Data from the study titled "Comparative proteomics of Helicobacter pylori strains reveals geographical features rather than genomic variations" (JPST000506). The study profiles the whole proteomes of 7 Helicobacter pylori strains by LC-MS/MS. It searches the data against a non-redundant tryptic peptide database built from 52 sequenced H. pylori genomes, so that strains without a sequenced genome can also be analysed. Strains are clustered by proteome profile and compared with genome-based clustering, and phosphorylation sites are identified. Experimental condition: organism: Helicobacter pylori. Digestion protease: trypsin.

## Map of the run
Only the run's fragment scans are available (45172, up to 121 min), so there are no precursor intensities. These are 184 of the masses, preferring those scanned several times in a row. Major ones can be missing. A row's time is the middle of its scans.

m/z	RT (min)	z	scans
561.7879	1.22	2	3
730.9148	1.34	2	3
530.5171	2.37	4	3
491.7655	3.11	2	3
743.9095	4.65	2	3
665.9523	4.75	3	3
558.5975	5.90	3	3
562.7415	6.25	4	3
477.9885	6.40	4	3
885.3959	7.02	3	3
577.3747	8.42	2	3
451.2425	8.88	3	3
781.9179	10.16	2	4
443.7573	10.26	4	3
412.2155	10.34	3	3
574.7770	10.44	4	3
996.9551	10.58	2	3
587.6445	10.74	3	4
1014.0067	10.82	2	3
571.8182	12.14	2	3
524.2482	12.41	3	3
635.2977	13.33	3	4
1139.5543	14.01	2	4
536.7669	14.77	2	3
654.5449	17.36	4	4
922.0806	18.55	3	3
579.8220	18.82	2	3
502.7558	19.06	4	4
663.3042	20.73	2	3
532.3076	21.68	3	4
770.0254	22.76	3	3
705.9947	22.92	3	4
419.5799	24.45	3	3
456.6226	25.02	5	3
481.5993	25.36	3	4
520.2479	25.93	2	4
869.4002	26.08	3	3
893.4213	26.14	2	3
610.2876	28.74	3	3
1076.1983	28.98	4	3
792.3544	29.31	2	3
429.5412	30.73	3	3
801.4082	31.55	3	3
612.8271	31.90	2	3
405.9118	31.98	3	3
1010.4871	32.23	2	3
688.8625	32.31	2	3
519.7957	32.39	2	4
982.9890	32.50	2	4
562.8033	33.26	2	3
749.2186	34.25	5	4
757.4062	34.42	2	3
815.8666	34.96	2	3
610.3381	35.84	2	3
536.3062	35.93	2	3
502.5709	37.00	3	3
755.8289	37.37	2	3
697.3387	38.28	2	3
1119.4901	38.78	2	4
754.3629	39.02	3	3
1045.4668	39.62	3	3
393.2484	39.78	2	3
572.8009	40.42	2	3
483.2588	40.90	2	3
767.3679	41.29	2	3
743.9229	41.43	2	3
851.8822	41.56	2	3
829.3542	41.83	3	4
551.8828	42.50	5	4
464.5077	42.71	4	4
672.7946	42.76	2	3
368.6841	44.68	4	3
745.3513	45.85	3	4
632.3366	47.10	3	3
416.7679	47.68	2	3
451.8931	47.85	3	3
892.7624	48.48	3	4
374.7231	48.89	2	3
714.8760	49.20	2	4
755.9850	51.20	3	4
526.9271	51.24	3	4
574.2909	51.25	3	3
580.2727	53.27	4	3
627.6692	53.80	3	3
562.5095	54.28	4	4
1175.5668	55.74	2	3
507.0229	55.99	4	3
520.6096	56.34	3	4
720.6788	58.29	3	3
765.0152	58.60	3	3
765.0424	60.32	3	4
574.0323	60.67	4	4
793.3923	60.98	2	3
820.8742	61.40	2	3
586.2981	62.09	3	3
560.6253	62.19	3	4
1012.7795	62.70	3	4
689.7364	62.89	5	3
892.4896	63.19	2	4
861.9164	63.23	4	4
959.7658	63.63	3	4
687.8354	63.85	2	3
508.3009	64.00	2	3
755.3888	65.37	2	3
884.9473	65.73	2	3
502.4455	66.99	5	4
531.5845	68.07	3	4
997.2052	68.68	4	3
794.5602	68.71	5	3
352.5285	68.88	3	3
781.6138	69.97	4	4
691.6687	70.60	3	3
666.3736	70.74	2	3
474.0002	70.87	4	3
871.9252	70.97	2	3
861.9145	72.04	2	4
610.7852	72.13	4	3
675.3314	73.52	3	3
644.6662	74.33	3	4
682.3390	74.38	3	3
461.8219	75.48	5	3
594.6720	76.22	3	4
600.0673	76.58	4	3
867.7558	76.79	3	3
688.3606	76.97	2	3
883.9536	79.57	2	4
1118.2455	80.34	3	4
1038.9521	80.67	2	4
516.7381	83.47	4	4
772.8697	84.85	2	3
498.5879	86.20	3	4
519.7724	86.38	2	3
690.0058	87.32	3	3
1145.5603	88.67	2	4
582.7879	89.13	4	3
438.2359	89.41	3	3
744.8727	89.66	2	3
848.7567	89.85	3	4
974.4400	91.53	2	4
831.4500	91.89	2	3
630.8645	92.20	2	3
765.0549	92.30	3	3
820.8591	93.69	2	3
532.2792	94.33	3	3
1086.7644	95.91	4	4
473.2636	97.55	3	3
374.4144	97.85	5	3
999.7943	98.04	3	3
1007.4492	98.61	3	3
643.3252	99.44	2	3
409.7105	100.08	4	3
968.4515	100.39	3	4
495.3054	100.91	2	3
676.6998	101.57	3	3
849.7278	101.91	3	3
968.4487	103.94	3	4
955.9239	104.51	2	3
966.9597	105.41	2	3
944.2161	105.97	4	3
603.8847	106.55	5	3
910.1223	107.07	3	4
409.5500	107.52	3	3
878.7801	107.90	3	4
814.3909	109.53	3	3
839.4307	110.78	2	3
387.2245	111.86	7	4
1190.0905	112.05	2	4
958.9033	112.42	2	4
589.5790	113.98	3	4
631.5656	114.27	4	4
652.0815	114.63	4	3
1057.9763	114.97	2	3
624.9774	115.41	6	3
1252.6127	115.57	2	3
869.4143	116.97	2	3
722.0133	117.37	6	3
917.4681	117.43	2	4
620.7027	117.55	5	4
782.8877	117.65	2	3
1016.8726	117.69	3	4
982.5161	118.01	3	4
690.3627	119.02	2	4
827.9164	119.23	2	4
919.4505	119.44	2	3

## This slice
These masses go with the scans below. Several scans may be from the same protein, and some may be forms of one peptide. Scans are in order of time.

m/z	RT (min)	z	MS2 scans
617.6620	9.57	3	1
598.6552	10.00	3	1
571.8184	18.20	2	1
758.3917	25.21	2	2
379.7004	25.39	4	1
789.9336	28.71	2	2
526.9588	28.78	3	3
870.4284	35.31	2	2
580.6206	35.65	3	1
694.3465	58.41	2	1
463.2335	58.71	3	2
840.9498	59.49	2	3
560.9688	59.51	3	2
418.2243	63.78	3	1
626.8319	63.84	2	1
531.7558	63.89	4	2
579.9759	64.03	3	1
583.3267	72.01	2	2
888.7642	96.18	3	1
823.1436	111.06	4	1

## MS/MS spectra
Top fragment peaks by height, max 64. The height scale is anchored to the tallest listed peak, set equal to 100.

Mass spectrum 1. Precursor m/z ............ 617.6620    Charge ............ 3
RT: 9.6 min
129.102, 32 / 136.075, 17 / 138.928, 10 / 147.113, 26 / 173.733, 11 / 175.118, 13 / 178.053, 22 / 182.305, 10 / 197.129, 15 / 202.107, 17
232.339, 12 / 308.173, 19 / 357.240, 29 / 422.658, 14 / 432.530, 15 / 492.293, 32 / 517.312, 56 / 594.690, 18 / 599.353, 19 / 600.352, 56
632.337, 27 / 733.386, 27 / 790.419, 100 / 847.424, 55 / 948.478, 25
Top hit: [Carbamidomethyl]-IHIAPSNITNTDITQR, probability 0.55; alternatively IH[Carbamidomethyl]IAPSNITNTDITQR, probability 0.20; alternatively none of these, probability 0.25
Too few site-determining ions to place the modification firmly.
Fragment ions (best match): {"b7": 790.419, "y4": 517.312, "y7": 847.424, "b4": 492.293, "y6": 733.386, "y5": 632.337, "y8": 948.478, "b2": 308.173, "y1": 175.118}

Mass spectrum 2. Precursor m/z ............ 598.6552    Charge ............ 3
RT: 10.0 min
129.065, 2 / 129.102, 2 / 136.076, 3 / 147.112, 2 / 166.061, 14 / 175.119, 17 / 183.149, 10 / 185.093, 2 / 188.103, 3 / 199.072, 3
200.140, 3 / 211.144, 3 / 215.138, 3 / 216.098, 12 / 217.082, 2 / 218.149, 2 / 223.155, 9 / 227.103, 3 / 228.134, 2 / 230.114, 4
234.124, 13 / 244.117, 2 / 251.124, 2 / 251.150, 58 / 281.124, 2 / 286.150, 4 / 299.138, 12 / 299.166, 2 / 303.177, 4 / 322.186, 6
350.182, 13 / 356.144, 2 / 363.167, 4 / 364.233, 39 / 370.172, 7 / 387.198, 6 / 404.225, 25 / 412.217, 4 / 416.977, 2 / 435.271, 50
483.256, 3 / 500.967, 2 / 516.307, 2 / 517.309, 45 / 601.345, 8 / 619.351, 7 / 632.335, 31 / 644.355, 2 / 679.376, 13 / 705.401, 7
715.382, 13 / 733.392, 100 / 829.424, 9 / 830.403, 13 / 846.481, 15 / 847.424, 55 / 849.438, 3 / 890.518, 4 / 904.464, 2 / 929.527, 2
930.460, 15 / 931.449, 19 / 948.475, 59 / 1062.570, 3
Top hit: IHIAPSNITNTDITQR, probability 0.99
Fragment ions: {"b7": 733.392, "y8": 948.475, "b2": 251.150, "y7": 847.424, "b4": 435.271, "y4": 517.309, "b3": 364.233, "y5": 632.335, "y3": 404.225, "y8-NH3": 931.449, "y1": 175.119, "b8": 846.481, "y8-H2O": 930.460, "b7-H2O": 715.382, "y7-NH3": 830.403, "int(TN)": 216.098, "a2": 223.155, "y7-H2O": 829.424, "b6-H2O": 601.345, "int(APSN)": 370.172, "b6": 619.351, "a7": 705.401, "int(HIA)": 322.186, "y3-NH3": 387.198, "y2-NH3": 286.150, "y2": 303.177, "int(PSNI)": 412.217, "int(TQ)": 230.114, "int(TD-H2O)": 199.072, "int(NI-CO)": 200.140, "int(IT)": 215.138, "int(TN-CO)": 188.103, "b9-H2O": 929.527, "int(TD)": 217.082, "int(PS)": 185.093, "int(NI)": 228.134}

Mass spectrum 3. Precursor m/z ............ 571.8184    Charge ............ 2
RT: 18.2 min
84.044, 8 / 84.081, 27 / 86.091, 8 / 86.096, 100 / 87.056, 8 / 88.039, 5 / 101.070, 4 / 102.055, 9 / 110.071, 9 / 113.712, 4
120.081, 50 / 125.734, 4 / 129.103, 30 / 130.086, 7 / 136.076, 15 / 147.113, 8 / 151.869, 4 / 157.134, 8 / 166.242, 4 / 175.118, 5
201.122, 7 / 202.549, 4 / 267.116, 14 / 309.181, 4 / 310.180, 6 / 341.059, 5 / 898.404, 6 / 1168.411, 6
Top hit: none found

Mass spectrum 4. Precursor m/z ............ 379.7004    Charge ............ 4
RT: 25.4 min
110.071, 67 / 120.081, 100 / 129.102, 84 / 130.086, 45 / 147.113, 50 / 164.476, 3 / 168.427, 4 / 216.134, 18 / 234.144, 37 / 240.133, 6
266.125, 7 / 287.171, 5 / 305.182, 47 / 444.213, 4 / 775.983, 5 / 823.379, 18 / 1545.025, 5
Top hit: KEADELHQFLASK, probability 0.90
Fragment ions: {"imm F": 120.081, "y1-H2O": 129.102, "imm H": 110.071, "y1": 147.113, "y3": 305.182, "y1-NH3": 130.086, "y2": 234.144, "y2-H2O": 216.134, "b7": 823.379, "int(HQ)": 266.125, "b2-H2O": 240.133, "y3-H2O": 287.171, "b4": 444.213}

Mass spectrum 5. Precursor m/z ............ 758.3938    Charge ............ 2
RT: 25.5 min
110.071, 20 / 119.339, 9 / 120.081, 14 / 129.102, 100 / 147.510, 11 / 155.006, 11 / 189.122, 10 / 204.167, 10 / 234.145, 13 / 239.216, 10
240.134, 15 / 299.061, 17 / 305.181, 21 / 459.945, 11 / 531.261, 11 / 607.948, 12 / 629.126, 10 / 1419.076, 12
Top hit: KEADELHQFLASK, probability 0.60; alternatively none of these, probability 0.40
Fragment ions: {"y1-H2O": 129.102, "y3": 305.181, "imm H": 110.071, "b2-H2O": 240.134, "imm F": 120.081, "y2": 234.145}

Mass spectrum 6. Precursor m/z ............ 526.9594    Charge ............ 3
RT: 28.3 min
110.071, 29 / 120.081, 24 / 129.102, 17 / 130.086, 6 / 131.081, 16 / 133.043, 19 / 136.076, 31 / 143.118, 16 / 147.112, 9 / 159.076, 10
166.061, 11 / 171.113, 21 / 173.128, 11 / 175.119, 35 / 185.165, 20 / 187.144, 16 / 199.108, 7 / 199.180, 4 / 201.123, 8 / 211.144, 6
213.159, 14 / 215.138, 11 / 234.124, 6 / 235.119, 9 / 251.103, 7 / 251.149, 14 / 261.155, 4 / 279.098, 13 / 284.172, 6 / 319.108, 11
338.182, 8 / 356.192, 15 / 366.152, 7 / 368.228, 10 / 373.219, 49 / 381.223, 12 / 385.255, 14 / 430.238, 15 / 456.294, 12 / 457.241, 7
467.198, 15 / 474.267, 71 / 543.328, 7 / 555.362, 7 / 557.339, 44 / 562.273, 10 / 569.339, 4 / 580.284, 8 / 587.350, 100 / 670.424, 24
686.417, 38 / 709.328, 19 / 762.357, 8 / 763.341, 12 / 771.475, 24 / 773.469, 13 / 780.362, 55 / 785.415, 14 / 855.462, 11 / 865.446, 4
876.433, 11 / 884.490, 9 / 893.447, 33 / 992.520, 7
Top hit: NNHTIEALVITPTR, probability 0.99
Fragment ions: {"y5": 587.350, "y4": 474.267, "b7": 780.362, "y3": 373.219, "y6": 686.417, "y1": 175.119, "b8": 893.447, "imm H": 110.071, "int(TP-CO)": 171.113, "int(LV-CO)": 185.165, "b6": 709.328, "int(TI-CO)": 187.144, "y3-NH3": 356.192, "b4": 467.198, "int(LV)": 213.159, "b7-NH3": 763.341, "int(TI)": 215.138, "b5-H2O": 562.273, "b5": 580.284, "b7-H2O": 762.357, "b3": 366.152, "b9": 992.520, "int(TP)": 199.108, "y4-NH3": 457.241, "a8": 865.446, "y5-H2O": 569.339}

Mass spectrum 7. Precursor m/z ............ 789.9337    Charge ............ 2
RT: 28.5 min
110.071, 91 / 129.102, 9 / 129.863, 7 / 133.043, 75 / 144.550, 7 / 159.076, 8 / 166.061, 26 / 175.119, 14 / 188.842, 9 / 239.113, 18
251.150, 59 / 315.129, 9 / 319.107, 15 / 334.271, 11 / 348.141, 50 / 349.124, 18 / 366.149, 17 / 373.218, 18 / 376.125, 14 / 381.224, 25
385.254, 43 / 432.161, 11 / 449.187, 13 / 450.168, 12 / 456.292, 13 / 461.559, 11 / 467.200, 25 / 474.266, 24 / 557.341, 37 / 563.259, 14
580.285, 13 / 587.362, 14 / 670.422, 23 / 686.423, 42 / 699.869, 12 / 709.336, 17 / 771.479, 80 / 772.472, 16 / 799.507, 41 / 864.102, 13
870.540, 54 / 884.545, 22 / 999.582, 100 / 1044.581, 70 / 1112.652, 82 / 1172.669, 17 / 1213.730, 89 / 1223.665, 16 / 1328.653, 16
Same neutral mass as scan 6, in a different charge state and at about the same time. Recurring here: that scan's b4, b5, b6, y1, y3, y4, y5 and y6.
Top hit: NNHTIEALVITPTR, probability 0.99
Fragment ions: {"y9": 999.582, "imm H": 110.071, "y11": 1213.730, "y10": 1112.652, "y8": 870.540, "b3-H2O": 348.141, "y6": 686.423, "y7": 799.507, "b4": 467.200, "y4": 474.266, "int(HT)": 239.113, "b3-NH3": 349.124, "y3": 373.218, "b3": 366.149, "b6": 709.336, "b5-NH3": 563.259, "y1": 175.119, "y5": 587.362, "b4-H2O": 449.187, "b5": 580.285, "b4-NH3": 450.168}
Likely co-fragmented peptide: SAC[Carbamidomethyl]SQC[Carbamidomethyl]ITITAPLR/2 at m/z 789.39, with b2 159.076, b3 319.107, y3 385.254, y4 456.292, y5 557.341, y6 670.422, y9 1044.581

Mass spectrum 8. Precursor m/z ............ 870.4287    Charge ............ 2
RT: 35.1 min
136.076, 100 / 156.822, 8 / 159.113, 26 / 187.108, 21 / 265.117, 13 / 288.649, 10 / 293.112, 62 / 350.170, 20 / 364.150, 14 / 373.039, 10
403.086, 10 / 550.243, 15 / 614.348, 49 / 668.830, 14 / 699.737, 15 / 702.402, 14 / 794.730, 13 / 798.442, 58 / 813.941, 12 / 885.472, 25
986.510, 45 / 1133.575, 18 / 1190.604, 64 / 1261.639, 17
Top hit: SVYEAGFTSPSPIQEK, probability 0.99
Fragment ions: {"imm Y": 136.076, "y11": 1190.604, "int(YE)": 293.112, "y7": 798.442, "y5": 614.348, "y9": 986.510, "a2": 159.113, "y8": 885.472, "b2": 187.108, "b3": 350.170, "y10": 1133.575, "y12": 1261.639, "b5": 550.243, "int(YEA)": 364.150, "int(YE-CO)": 265.117}

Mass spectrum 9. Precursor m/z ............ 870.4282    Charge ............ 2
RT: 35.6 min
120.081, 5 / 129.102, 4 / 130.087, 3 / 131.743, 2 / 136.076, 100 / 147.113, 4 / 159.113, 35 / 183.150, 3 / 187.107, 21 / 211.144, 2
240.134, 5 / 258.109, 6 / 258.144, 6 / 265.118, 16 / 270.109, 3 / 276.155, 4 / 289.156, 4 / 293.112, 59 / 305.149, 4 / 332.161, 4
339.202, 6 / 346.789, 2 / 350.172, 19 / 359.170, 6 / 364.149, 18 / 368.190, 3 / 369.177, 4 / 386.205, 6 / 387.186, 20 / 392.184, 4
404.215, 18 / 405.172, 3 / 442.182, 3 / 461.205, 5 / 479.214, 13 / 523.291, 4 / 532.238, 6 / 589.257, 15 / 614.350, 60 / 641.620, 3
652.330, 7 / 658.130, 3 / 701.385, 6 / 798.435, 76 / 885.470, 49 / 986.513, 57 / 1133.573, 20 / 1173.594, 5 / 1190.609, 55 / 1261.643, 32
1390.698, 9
The same precursor as scan 8. Recurring here: that scan's b3, y5, y7, y8, y9, y10, y11 and y12.
Top hit: SVYEAGFTSPSPIQEK, probability 0.99
Fragment ions: {"imm Y": 136.076, "y7": 798.435, "y5": 614.350, "int(YE)": 293.112, "y9": 986.513, "y11": 1190.609, "y8": 885.470, "a2": 159.113, "y12": 1261.643, "b2": 187.107, "y10": 1133.573, "y3-NH3": 387.186, "b3": 350.172, "y3": 404.215, "int(YEA)": 364.149, "int(YE-CO)": 265.118, "b6-H2O": 589.257, "b4": 479.214, "y13": 1390.698, "int(PSPIQE)": 652.330, "y2-H2O": 258.144, "y6": 701.385, "b5-H2O": 532.238, "int(PIQ)": 339.202, "int(QE)": 258.109, "y3-H2O": 386.205, "b4-H2O": 461.205, "imm F": 120.081, "y11-NH3": 1173.594, "int(PSPIQ)": 523.291, "int(SPSP)": 369.177, "y1": 147.113, "int(VYE)": 392.184, "y1-H2O": 129.102, "b3-H2O": 332.161, "y2": 276.155, "y1-NH3": 130.087, "int(PI-CO)": 183.150, "int(PI)": 211.144}

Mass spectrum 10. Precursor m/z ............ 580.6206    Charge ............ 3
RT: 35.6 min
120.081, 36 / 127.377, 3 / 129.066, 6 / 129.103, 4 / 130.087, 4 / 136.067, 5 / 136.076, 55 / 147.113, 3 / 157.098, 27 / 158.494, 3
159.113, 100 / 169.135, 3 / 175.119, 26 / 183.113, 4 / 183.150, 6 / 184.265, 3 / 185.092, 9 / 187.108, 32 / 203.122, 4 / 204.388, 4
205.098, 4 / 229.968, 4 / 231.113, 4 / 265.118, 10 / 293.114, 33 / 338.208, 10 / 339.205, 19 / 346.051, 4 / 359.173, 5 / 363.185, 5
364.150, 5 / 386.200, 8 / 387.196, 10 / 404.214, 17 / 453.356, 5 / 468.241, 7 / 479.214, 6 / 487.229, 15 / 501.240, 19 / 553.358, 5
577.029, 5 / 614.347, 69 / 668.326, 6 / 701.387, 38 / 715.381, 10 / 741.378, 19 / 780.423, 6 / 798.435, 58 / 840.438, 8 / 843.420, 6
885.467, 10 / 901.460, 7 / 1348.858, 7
Same neutral mass as scan 9, in a different charge state and at about the same time. Shared peaks include that scan's b2, b4, y1, y3, y5, y6, y7 and y8.
Top hit: SVYEAGFTSPSPIQEK, probability 0.99
Fragment ions: {"a2": 159.113, "y5": 614.347, "y7": 798.435, "imm Y": 136.076, "y6": 701.387, "imm F": 120.081, "int(YE)": 293.114, "b2": 187.108, "int(SP-CO)": 157.098, "int(PIQ)": 339.205, "y3": 404.214, "int(YE-CO)": 265.118, "y8": 885.467, "int(SP)": 185.092, "y3-H2O": 386.200, "b4": 479.214, "int(AG)": 129.066, "y7-H2O": 780.423, "int(YEA)": 364.150, "y1-NH3": 130.087, "int(GF)": 205.098, "y1-H2O": 129.103, "y1": 147.113}

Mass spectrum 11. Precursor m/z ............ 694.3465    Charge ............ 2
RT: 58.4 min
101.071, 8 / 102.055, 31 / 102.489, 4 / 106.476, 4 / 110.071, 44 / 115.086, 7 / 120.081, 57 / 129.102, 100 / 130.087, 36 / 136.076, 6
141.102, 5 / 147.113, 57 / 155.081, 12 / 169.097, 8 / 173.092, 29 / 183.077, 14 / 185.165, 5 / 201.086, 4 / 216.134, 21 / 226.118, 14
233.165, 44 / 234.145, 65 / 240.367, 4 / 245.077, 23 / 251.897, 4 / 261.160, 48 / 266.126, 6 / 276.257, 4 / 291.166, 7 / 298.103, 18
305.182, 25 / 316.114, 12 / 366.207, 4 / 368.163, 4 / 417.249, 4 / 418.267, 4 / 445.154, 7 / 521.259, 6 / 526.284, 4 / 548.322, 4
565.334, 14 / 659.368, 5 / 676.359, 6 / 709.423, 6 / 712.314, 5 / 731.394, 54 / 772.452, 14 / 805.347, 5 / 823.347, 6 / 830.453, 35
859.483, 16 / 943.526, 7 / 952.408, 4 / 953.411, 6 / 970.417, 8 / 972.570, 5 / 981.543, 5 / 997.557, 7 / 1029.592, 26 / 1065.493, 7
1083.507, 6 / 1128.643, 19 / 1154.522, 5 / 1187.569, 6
Relative to scan 4, this peptide measures about 128.09 Da lighter. Shared peaks include that scan's y1, y2 and y3. Moved by the same mass: that scan's b4 to 316.114 (b3 here).
Top hit: EADELHQFLASK, probability 0.99
Fragment ions: {"y1-H2O": 129.102, "y2": 234.145, "y1": 147.113, "imm F": 120.081, "imm H": 110.071, "y1-NH3": 130.087, "y7": 830.453, "a1": 102.055, "a2": 173.092, "y3": 305.182, "int(DE)": 245.077, "y2-H2O": 216.134, "b3-H2O": 298.103, "y5": 565.334, "b2-H2O": 183.077, "b3": 316.114, "b8": 970.417, "imm Q": 101.071, "b9-H2O": 1065.493, "y8": 943.526, "b4": 445.154, "b9": 1083.507, "b7": 823.347, "b8-NH3": 953.411, "int(HQ)": 266.126, "y6-NH3": 676.359, "b7-H2O": 805.347, "b2": 201.086, "y4": 418.267, "b8-H2O": 952.408}
Likely co-fragmented peptide: FLVGLKPLTEGSK/2 at m/z 694.91, with b2 261.160, y3 291.166, b4 417.249, y5 521.259, y7 731.394, y8 859.483, y9 972.570, y10 1029.592

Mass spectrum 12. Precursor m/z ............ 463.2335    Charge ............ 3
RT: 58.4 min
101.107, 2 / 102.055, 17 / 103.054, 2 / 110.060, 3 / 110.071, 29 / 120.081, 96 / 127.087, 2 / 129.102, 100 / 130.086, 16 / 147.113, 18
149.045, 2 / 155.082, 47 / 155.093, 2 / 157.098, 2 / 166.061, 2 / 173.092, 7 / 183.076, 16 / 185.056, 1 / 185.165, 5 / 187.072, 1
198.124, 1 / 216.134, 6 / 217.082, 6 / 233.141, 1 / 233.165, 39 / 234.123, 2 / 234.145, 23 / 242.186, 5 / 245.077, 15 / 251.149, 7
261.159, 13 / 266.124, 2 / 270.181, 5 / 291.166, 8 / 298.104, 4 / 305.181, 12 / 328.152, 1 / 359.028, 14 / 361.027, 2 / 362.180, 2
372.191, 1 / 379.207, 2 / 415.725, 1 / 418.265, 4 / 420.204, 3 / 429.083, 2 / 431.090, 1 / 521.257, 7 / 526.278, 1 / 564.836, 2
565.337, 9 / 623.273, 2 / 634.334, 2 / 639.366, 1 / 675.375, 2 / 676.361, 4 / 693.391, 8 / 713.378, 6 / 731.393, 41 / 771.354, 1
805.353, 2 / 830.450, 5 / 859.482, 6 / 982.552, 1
Same neutral mass as scan 11, in a different charge state and at about the same time. Shared peaks include scan 11's y1, y2, y3, y4, y5 and y7.
Top hit: EADELHQFLASK, probability 0.99
Fragment ions: {"y1-H2O": 129.102, "imm F": 120.081, "int(FL-CO)": 233.165, "imm H": 110.071, "y2": 234.145, "y1": 147.113, "a1": 102.055, "b2-H2O": 183.076, "y1-NH3": 130.086, "int(DE)": 245.077, "int(FL)": 261.159, "y3": 305.181, "y5": 565.337, "y6": 693.391, "a2": 173.092, "int(LH)": 251.149, "y2-H2O": 216.134, "int(DE-CO)": 217.082, "y7": 830.450, "y4": 418.265, "b3-H2O": 298.104, "y6-NH3": 676.361, "int(HQ)": 266.124, "y6-H2O": 675.375, "imm K": 101.107, "int(LHQ)": 379.207, "b7-H2O": 805.353, "y7++": 415.725, "int(AD)": 187.072, "int(LHQF)": 526.278}

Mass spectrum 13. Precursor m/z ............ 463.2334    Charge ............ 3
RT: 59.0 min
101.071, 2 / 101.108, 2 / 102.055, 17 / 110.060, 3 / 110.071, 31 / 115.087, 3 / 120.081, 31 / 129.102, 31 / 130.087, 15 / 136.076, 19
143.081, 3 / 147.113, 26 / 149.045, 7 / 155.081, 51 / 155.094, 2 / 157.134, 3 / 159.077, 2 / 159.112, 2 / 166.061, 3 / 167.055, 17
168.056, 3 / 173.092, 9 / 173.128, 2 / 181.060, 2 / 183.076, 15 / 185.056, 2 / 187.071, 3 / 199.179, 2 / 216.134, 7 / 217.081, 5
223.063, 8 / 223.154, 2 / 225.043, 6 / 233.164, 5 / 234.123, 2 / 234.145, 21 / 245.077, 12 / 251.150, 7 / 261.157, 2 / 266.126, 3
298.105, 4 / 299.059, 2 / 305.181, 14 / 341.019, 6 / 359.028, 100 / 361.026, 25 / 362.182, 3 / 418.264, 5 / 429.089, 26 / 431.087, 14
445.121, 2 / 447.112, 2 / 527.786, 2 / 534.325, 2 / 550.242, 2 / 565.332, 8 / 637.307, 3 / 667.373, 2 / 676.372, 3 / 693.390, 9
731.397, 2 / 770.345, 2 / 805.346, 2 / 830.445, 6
The same neutral mass as scan 11, at another charge. The peaks in common include scan 11's y1, y2, y3, y4, y5 and y7.
Top hit: EADELHQFLASK, probability 0.99
Fragment ions: {"imm H": 110.071, "y1-H2O": 129.102, "imm F": 120.081, "y1": 147.113, "y2": 234.145, "a1": 102.055, "b2-H2O": 183.076, "y1-NH3": 130.087, "y3": 305.181, "a2": 173.092, "y6": 693.390, "y5": 565.332, "y2-H2O": 216.134, "y7": 830.445, "y4": 418.264, "b3-H2O": 298.105, "y6-NH3": 676.372, "b7-H2O": 805.346, "imm Q": 101.071, "y9-H2O++": 527.786, "imm K": 101.108}

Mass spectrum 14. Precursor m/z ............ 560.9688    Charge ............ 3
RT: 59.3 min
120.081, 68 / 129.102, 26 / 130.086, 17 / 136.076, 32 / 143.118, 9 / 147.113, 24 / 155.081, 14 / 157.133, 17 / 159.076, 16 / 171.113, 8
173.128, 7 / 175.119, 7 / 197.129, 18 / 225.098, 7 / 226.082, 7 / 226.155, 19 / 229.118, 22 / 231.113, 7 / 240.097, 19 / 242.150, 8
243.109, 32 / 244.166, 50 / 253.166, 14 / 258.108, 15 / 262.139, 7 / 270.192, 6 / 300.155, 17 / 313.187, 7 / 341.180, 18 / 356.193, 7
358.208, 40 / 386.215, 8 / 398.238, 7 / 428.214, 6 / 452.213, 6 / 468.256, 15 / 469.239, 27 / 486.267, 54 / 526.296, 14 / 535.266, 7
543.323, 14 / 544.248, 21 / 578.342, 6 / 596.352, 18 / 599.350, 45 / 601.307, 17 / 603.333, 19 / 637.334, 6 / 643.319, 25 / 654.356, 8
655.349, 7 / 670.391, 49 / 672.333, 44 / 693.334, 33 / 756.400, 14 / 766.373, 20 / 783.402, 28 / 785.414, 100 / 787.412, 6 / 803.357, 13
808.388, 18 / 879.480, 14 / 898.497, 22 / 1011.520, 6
Top hit: IGLNQQEIDAIQNPK, probability 0.99
Fragment ions: {"y7": 785.414, "y4": 486.267, "y2": 244.166, "y6": 670.391, "y5": 599.350, "y3": 358.208, "int(NQ)": 243.109, "b7": 783.402, "y4-NH3": 469.239, "y1-H2O": 129.102, "y1": 147.113, "y8": 898.497, "int(ID)": 229.118, "b7-NH3": 766.373, "y2-H2O": 226.155, "int(QE-H2O)": 240.097, "y3-NH3": 341.180, "int(IDA)": 300.155, "y1-NH3": 130.086, "int(QE)": 258.108, "y4-H2O": 468.256, "b5": 526.296, "a2": 143.118, "int(IQ)": 242.150, "b2": 171.113, "b6": 654.356, "int(LNQ)": 356.193, "b4": 398.238, "int(AIQ)": 313.187, "int(DAIQ)": 428.214, "b6-NH3": 637.334}

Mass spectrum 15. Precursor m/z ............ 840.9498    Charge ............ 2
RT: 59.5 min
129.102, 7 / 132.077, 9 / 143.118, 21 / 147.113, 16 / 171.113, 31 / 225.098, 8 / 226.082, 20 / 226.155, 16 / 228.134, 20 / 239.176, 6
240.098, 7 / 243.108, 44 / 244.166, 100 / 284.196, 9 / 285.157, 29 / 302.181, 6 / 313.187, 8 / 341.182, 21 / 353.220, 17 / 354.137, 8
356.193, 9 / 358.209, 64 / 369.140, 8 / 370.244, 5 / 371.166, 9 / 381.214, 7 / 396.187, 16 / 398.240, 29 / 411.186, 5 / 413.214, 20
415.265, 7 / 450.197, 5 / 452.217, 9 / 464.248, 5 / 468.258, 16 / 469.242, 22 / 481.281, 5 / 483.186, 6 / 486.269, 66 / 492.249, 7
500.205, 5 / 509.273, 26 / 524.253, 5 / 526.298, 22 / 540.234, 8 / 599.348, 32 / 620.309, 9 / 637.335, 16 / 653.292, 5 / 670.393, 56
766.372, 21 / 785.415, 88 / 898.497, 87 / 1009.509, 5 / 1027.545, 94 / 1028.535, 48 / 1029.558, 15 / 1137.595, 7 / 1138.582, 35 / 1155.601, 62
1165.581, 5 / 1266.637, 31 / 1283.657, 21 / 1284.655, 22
Same neutral mass as scan 14, at another charge and at about the same time. Recurring here: scan 14's y1, y2, y3, y4, y5, y6, y7 and y8.
Top hit: IGLNQQEIDAIQNPK, probability 0.99
Fragment ions: {"y2": 244.166, "y9": 1027.545, "y7": 785.415, "y8": 898.497, "y4": 486.269, "y3": 358.209, "y10": 1155.601, "y6": 670.393, "int(NQ)": 243.108, "y10-NH3": 1138.582, "y5": 599.348, "y11-NH3": 1266.637, "b2": 171.113, "b4": 398.240, "int(GLN)": 285.157, "b5-NH3": 509.273, "y4-NH3": 469.242, "b5": 526.298, "y11 isotope": 1284.655, "y3-NH3": 341.182, "b7-NH3": 766.372, "y11": 1283.657, "a2": 143.118, "int(LN)": 228.134, "int(GLNQ)": 413.214, "y1": 147.113, "b6-NH3": 637.335, "y2-H2O": 226.155, "y4-H2O": 468.258, "int(LNQ)": 356.193, "int(NQQ)": 371.166, "b3": 284.196, "int(AIQ)": 313.187, "y1-H2O": 129.102, "b4-NH3": 381.214, "y10-H2O": 1137.595, "a4": 370.244}

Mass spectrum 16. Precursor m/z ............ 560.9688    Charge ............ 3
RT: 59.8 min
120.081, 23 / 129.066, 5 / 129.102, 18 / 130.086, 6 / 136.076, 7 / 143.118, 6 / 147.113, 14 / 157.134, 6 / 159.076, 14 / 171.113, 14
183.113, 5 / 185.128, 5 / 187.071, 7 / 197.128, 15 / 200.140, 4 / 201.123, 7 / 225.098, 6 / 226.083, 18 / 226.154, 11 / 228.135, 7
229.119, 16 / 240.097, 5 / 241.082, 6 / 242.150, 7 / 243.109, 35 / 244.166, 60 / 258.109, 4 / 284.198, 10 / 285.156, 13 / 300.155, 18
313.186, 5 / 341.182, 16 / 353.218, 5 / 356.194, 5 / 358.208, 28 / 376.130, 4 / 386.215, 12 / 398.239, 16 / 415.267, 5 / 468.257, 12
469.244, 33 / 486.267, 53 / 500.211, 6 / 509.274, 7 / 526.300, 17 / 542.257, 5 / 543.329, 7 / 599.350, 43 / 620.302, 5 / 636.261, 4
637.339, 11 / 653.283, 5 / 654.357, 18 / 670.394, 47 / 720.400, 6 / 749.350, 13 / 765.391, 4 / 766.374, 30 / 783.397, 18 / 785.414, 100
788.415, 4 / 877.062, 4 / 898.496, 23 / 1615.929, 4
The same precursor as scan 14. The peaks in common include that scan's y1, y2, y3, y4, y5, y6, y7 and y8.
Top hit: IGLNQQEIDAIQNPK, probability 0.99
Fragment ions: {"y7": 785.414, "y2": 244.166, "y4": 486.267, "y6": 670.394, "y5": 599.350, "int(NQ)": 243.109, "y4-NH3": 469.244, "b7-NH3": 766.374, "y3": 358.208, "y8": 898.496, "b6": 654.357, "b7": 783.397, "y1-H2O": 129.102, "int(IDA)": 300.155, "b5": 526.300, "int(ID)": 229.119, "b4": 398.239, "y3-NH3": 341.182, "y1": 147.113, "int(DA-CO)": 159.076, "b2": 171.113, "int(GLN)": 285.156, "y4-H2O": 468.257, "y2-H2O": 226.154, "b3": 284.198, "int(ID-CO)": 201.123, "int(LN)": 228.135, "int(DA)": 187.071, "int(IQ)": 242.150, "b5-NH3": 509.274, "int(AI-CO)": 157.134, "int(NQQE)": 500.211, "y1-NH3": 130.086, "a2": 143.118, "int(LNQ)": 356.194, "int(AIQ)": 313.186, "int(AI)": 185.128, "int(QE-H2O)": 240.097, "int(LN-CO)": 200.140, "b7-H2O": 765.391, "int(QE)": 258.109}

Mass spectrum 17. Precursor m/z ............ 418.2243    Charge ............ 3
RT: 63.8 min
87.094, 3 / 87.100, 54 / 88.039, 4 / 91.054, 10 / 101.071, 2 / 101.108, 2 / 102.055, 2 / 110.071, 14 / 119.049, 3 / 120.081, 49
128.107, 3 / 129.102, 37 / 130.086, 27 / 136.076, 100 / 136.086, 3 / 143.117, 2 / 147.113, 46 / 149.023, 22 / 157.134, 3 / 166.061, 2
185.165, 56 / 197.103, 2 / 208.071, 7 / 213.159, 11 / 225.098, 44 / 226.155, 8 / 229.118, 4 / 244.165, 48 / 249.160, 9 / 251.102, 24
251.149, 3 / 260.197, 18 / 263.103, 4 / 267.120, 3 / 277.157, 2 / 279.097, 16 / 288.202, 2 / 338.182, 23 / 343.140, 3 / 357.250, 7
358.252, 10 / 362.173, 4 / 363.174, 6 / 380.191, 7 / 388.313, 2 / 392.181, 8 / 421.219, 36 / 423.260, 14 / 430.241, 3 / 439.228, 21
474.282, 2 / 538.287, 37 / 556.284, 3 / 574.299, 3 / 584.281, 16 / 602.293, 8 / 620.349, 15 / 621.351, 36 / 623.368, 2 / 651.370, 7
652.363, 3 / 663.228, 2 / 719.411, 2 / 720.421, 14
Top hit: SHLTYLDYIK, probability 0.99
Fragment ions: {"imm Y": 136.076, "y1": 147.113, "b2": 225.098, "y4": 538.287, "y1-H2O": 129.102, "b4-H2O": 421.219, "y1-NH3": 130.086, "int(DY-CO)": 251.102, "b3": 338.182, "b4": 439.228, "y2": 260.197, "b5-H2O": 584.281, "int(DY)": 279.097, "imm H": 110.071, "y3": 423.260, "int(YL-CO)": 249.160, "int(YLD)": 392.181, "b5": 602.293, "y5": 651.370, "imm D": 88.039, "int(LD)": 229.118, "a5": 574.299, "int(HL)": 251.149, "a2": 197.103, "int(YL)": 277.157, "imm K": 101.108}

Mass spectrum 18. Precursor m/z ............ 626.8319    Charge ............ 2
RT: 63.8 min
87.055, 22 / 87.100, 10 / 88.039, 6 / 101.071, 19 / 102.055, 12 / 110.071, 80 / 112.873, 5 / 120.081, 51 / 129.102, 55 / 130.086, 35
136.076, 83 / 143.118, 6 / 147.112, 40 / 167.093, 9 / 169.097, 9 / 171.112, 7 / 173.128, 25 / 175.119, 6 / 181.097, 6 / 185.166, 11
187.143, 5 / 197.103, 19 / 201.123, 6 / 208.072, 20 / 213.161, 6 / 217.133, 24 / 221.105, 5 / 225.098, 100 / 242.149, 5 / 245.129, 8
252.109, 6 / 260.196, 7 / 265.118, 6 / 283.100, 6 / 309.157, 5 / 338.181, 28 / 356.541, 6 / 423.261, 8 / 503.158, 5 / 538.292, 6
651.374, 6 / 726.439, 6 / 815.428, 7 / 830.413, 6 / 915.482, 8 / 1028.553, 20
Same neutral mass as scan 17, at another charge and at about the same time. The peaks in common include that scan's b2, b3, y1, y2, y3, y4 and y5.
Top hit: SHLTYLDYIK, probability 0.99
Fragment ions: {"b2": 225.098, "imm Y": 136.076, "imm H": 110.071, "y1-H2O": 129.102, "y1": 147.112, "y1-NH3": 130.086, "b3": 338.181, "y8": 1028.553, "a2": 197.103, "y7": 915.482, "y3": 423.261, "y2": 260.196, "int(TY)": 265.118, "y5": 651.374, "b7": 830.413, "y4": 538.292, "imm D": 88.039}

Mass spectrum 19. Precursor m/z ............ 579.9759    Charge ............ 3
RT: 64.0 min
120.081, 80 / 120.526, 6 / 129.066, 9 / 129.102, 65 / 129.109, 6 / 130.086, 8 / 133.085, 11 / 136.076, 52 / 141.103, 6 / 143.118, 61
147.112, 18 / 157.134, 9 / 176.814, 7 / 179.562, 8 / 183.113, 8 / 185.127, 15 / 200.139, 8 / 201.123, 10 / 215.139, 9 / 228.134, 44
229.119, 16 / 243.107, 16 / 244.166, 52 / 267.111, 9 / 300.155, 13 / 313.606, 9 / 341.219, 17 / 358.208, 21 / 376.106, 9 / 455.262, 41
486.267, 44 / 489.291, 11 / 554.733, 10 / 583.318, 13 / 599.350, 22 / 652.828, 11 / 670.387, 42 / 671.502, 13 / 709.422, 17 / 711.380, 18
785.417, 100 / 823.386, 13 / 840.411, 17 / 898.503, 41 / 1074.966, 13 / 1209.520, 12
Relative to scan 15, this peptide measures about 57.02 Da heavier. Recurring here: that scan's y1, y2, y3, y4, y5, y6, y7 and y8. Moved by the same mass: that scan's b2 to 228.134, b3 to 341.219, b4 to 455.262, b5 to 583.318.
Top hit: [Carbamidomethyl]-IGLNQQEIDAIQNPK, probability 0.75; alternatively none of these, probability 0.25
Fragment ions: {"y7": 785.417, "y1-H2O": 129.102, "a1": 143.118, "y2": 244.166, "y4": 486.267, "b2": 228.134, "y6": 670.387, "y8": 898.503, "b4": 455.262, "y5": 599.350, "y3": 358.208, "b6": 711.380, "y1": 147.112, "b3": 341.219, "b7": 840.411, "int(NQ)": 243.107, "int(ID)": 229.119, "int(AI)": 185.127, "b5": 583.318, "b7-NH3": 823.386, "int(IDA)": 300.155, "int(ID-CO)": 201.123, "int(AI-CO)": 157.134, "a2": 200.139, "y1-NH3": 130.086}

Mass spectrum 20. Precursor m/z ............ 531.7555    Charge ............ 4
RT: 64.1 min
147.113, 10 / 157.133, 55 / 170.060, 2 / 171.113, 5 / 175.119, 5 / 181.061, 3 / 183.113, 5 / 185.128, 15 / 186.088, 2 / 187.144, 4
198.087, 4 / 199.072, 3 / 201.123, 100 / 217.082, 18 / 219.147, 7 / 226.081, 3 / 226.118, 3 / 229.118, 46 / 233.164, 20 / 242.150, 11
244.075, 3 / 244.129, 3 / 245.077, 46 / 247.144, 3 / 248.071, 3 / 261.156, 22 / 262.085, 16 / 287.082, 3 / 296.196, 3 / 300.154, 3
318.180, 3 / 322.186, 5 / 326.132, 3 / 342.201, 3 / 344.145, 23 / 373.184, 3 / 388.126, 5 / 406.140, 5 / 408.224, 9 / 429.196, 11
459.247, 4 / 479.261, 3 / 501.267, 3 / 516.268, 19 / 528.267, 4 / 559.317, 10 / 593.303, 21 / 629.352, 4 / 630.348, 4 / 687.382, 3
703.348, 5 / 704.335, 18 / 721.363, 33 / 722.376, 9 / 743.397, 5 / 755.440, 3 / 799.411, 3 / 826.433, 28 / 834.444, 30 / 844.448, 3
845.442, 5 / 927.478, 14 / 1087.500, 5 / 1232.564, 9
Top hit: unassigned
Several fragments fit a peptide of similar m/z: DLLQNAFNK/2 at m/z 531.78, with y1 147.113, b2 229.118, y2 261.156, b3 342.201, y3 408.224, y4 479.261, y5 593.303, y6 721.363, y7 834.444

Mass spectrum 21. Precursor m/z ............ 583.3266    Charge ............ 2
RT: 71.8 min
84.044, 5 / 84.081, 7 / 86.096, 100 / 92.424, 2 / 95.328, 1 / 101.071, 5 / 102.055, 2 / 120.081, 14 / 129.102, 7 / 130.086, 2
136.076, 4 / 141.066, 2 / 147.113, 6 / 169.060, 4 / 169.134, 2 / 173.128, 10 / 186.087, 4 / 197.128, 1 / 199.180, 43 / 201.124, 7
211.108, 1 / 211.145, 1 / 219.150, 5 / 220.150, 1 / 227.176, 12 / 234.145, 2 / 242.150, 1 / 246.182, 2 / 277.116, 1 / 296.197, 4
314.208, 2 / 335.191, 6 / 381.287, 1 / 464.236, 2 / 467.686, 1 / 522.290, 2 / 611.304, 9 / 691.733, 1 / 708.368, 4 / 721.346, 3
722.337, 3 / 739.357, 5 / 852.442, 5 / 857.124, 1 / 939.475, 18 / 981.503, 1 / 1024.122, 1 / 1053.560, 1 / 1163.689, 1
Top hit: LLSLQFETSK, probability 0.99
Fragment ions: {"imm L/I": 86.096, "a2": 199.180, "y8": 939.475, "imm F": 120.081, "b2": 227.176, "int(LS-CO)": 173.128, "y5": 611.304, "int(LS)": 201.124, "imm K-NH3": 84.081, "y1-H2O": 129.102, "y1": 147.113, "y3": 335.191, "y6": 739.357, "imm Q": 101.071, "imm E-H2O": 84.044, "y7": 852.442, "b3-H2O": 296.197, "y6-NH3": 722.337, "y6-H2O": 721.346, "y4": 464.236, "y2": 234.145, "b3": 314.208, "imm E": 102.055, "y1-NH3": 130.086, "int(LQ)": 242.150, "int(FE)": 277.116}

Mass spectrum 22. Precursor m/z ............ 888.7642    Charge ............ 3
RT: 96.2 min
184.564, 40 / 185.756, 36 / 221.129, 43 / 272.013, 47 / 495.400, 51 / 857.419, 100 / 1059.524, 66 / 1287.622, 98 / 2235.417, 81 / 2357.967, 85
Top hit: YQALATNALTSGANPMTTPAC[Carbamidomethyl]PIGDK via the M+1 peak, probability 0.55; alternatively none of these, probability 0.45
Fragment ions: {"y8": 857.419, "y12": 1287.622, "y10": 1059.524}

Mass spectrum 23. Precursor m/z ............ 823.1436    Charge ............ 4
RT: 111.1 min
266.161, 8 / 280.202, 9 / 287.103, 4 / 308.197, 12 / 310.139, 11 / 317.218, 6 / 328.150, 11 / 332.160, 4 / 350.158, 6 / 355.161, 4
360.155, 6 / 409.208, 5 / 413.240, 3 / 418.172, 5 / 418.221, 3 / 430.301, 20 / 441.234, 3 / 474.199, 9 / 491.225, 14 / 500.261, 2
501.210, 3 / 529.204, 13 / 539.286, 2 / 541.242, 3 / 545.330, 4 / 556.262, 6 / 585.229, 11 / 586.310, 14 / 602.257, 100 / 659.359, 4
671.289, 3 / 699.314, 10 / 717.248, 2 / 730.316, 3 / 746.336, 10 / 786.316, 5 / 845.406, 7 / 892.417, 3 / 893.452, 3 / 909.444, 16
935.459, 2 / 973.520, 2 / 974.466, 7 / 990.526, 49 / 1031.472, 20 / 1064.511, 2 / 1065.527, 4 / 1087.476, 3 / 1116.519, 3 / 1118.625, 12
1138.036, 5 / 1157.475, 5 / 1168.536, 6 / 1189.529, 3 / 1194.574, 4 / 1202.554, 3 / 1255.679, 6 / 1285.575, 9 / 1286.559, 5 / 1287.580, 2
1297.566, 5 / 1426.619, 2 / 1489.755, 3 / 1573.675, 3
Top hit: [Acetyl]-M[Oxidation]EFNQPPLPTEIDDDAYHKPSFNDLGLK, probability 0.90
Fragment ions: {"y9": 990.526, "y4": 430.301, "int(PPL)": 308.197, "y10": 1118.625, "int(PTE-H2O)": 310.139, "int(PTE)": 328.150, "y17++": 974.466, "y3": 317.218, "y11": 1255.679, "int(PTEID)": 556.262, "y20++": 1138.036, "int(PSF)": 332.160, "y5": 545.330, "y21++": 1194.574, "int(PTEIDD)": 671.289, "int(LPTE)": 441.234, "y13": 1489.755, "int(AYHK)": 500.261}

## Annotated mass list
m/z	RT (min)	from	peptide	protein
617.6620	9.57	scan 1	[Carbamidomethyl]-IHIAPSNITNTDITQR (uncertain)	rhpA, if the peptide is right
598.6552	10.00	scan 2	IHIAPSNITNTDITQR	rhpA
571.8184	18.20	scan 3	unlabelled	-
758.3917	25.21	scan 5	KEADELHQFLASK (uncertain)	rhpA, if the peptide is right
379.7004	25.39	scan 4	KEADELHQFLASK	rhpA
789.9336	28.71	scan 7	NNHTIEALVITPTR	rhpA
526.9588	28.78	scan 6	NNHTIEALVITPTR	rhpA
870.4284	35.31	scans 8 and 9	SVYEAGFTSPSPIQEK	rhpA
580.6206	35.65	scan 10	SVYEAGFTSPSPIQEK	rhpA
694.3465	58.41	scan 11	EADELHQFLASK	rhpA
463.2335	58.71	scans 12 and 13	EADELHQFLASK	rhpA
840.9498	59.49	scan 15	IGLNQQEIDAIQNPK	rhpA
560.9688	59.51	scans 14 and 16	IGLNQQEIDAIQNPK	rhpA
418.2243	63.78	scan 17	SHLTYLDYIK	Sodium:calcium antiporter (A0A2T6VR64)
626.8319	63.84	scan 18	SHLTYLDYIK	Sodium:calcium antiporter (A0A2T6VR64)
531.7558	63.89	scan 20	unlabelled	-
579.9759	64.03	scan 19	[Carbamidomethyl]-IGLNQQEIDAIQNPK (uncertain)	rhpA, if the peptide is right
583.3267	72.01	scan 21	LLSLQFETSK	rhpA
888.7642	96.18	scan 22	YQALATNALTSGANPMTTPAC[Carbamidomethyl]PIGDK via the M+1 peak (uncertain)	Sodium:calcium antiporter (A0A2T6VR64), if the peptide is right
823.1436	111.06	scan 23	[Acetyl]-M[Oxidation]EFNQPPLPTEIDDDAYHKPSFNDLGLK	a variant or close relative of rhpA

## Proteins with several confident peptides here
- Scans 2, 4, 6, 7, 8, 9, 10, 11, 12, 13, 14, 15, 16, 21 and 23: 8 peptides of DEAD-box ATP-dependent RNA helicase RhpA (rhpA, O25029) or of its close relatives. Scans 1, 5 and 19 may belong here too.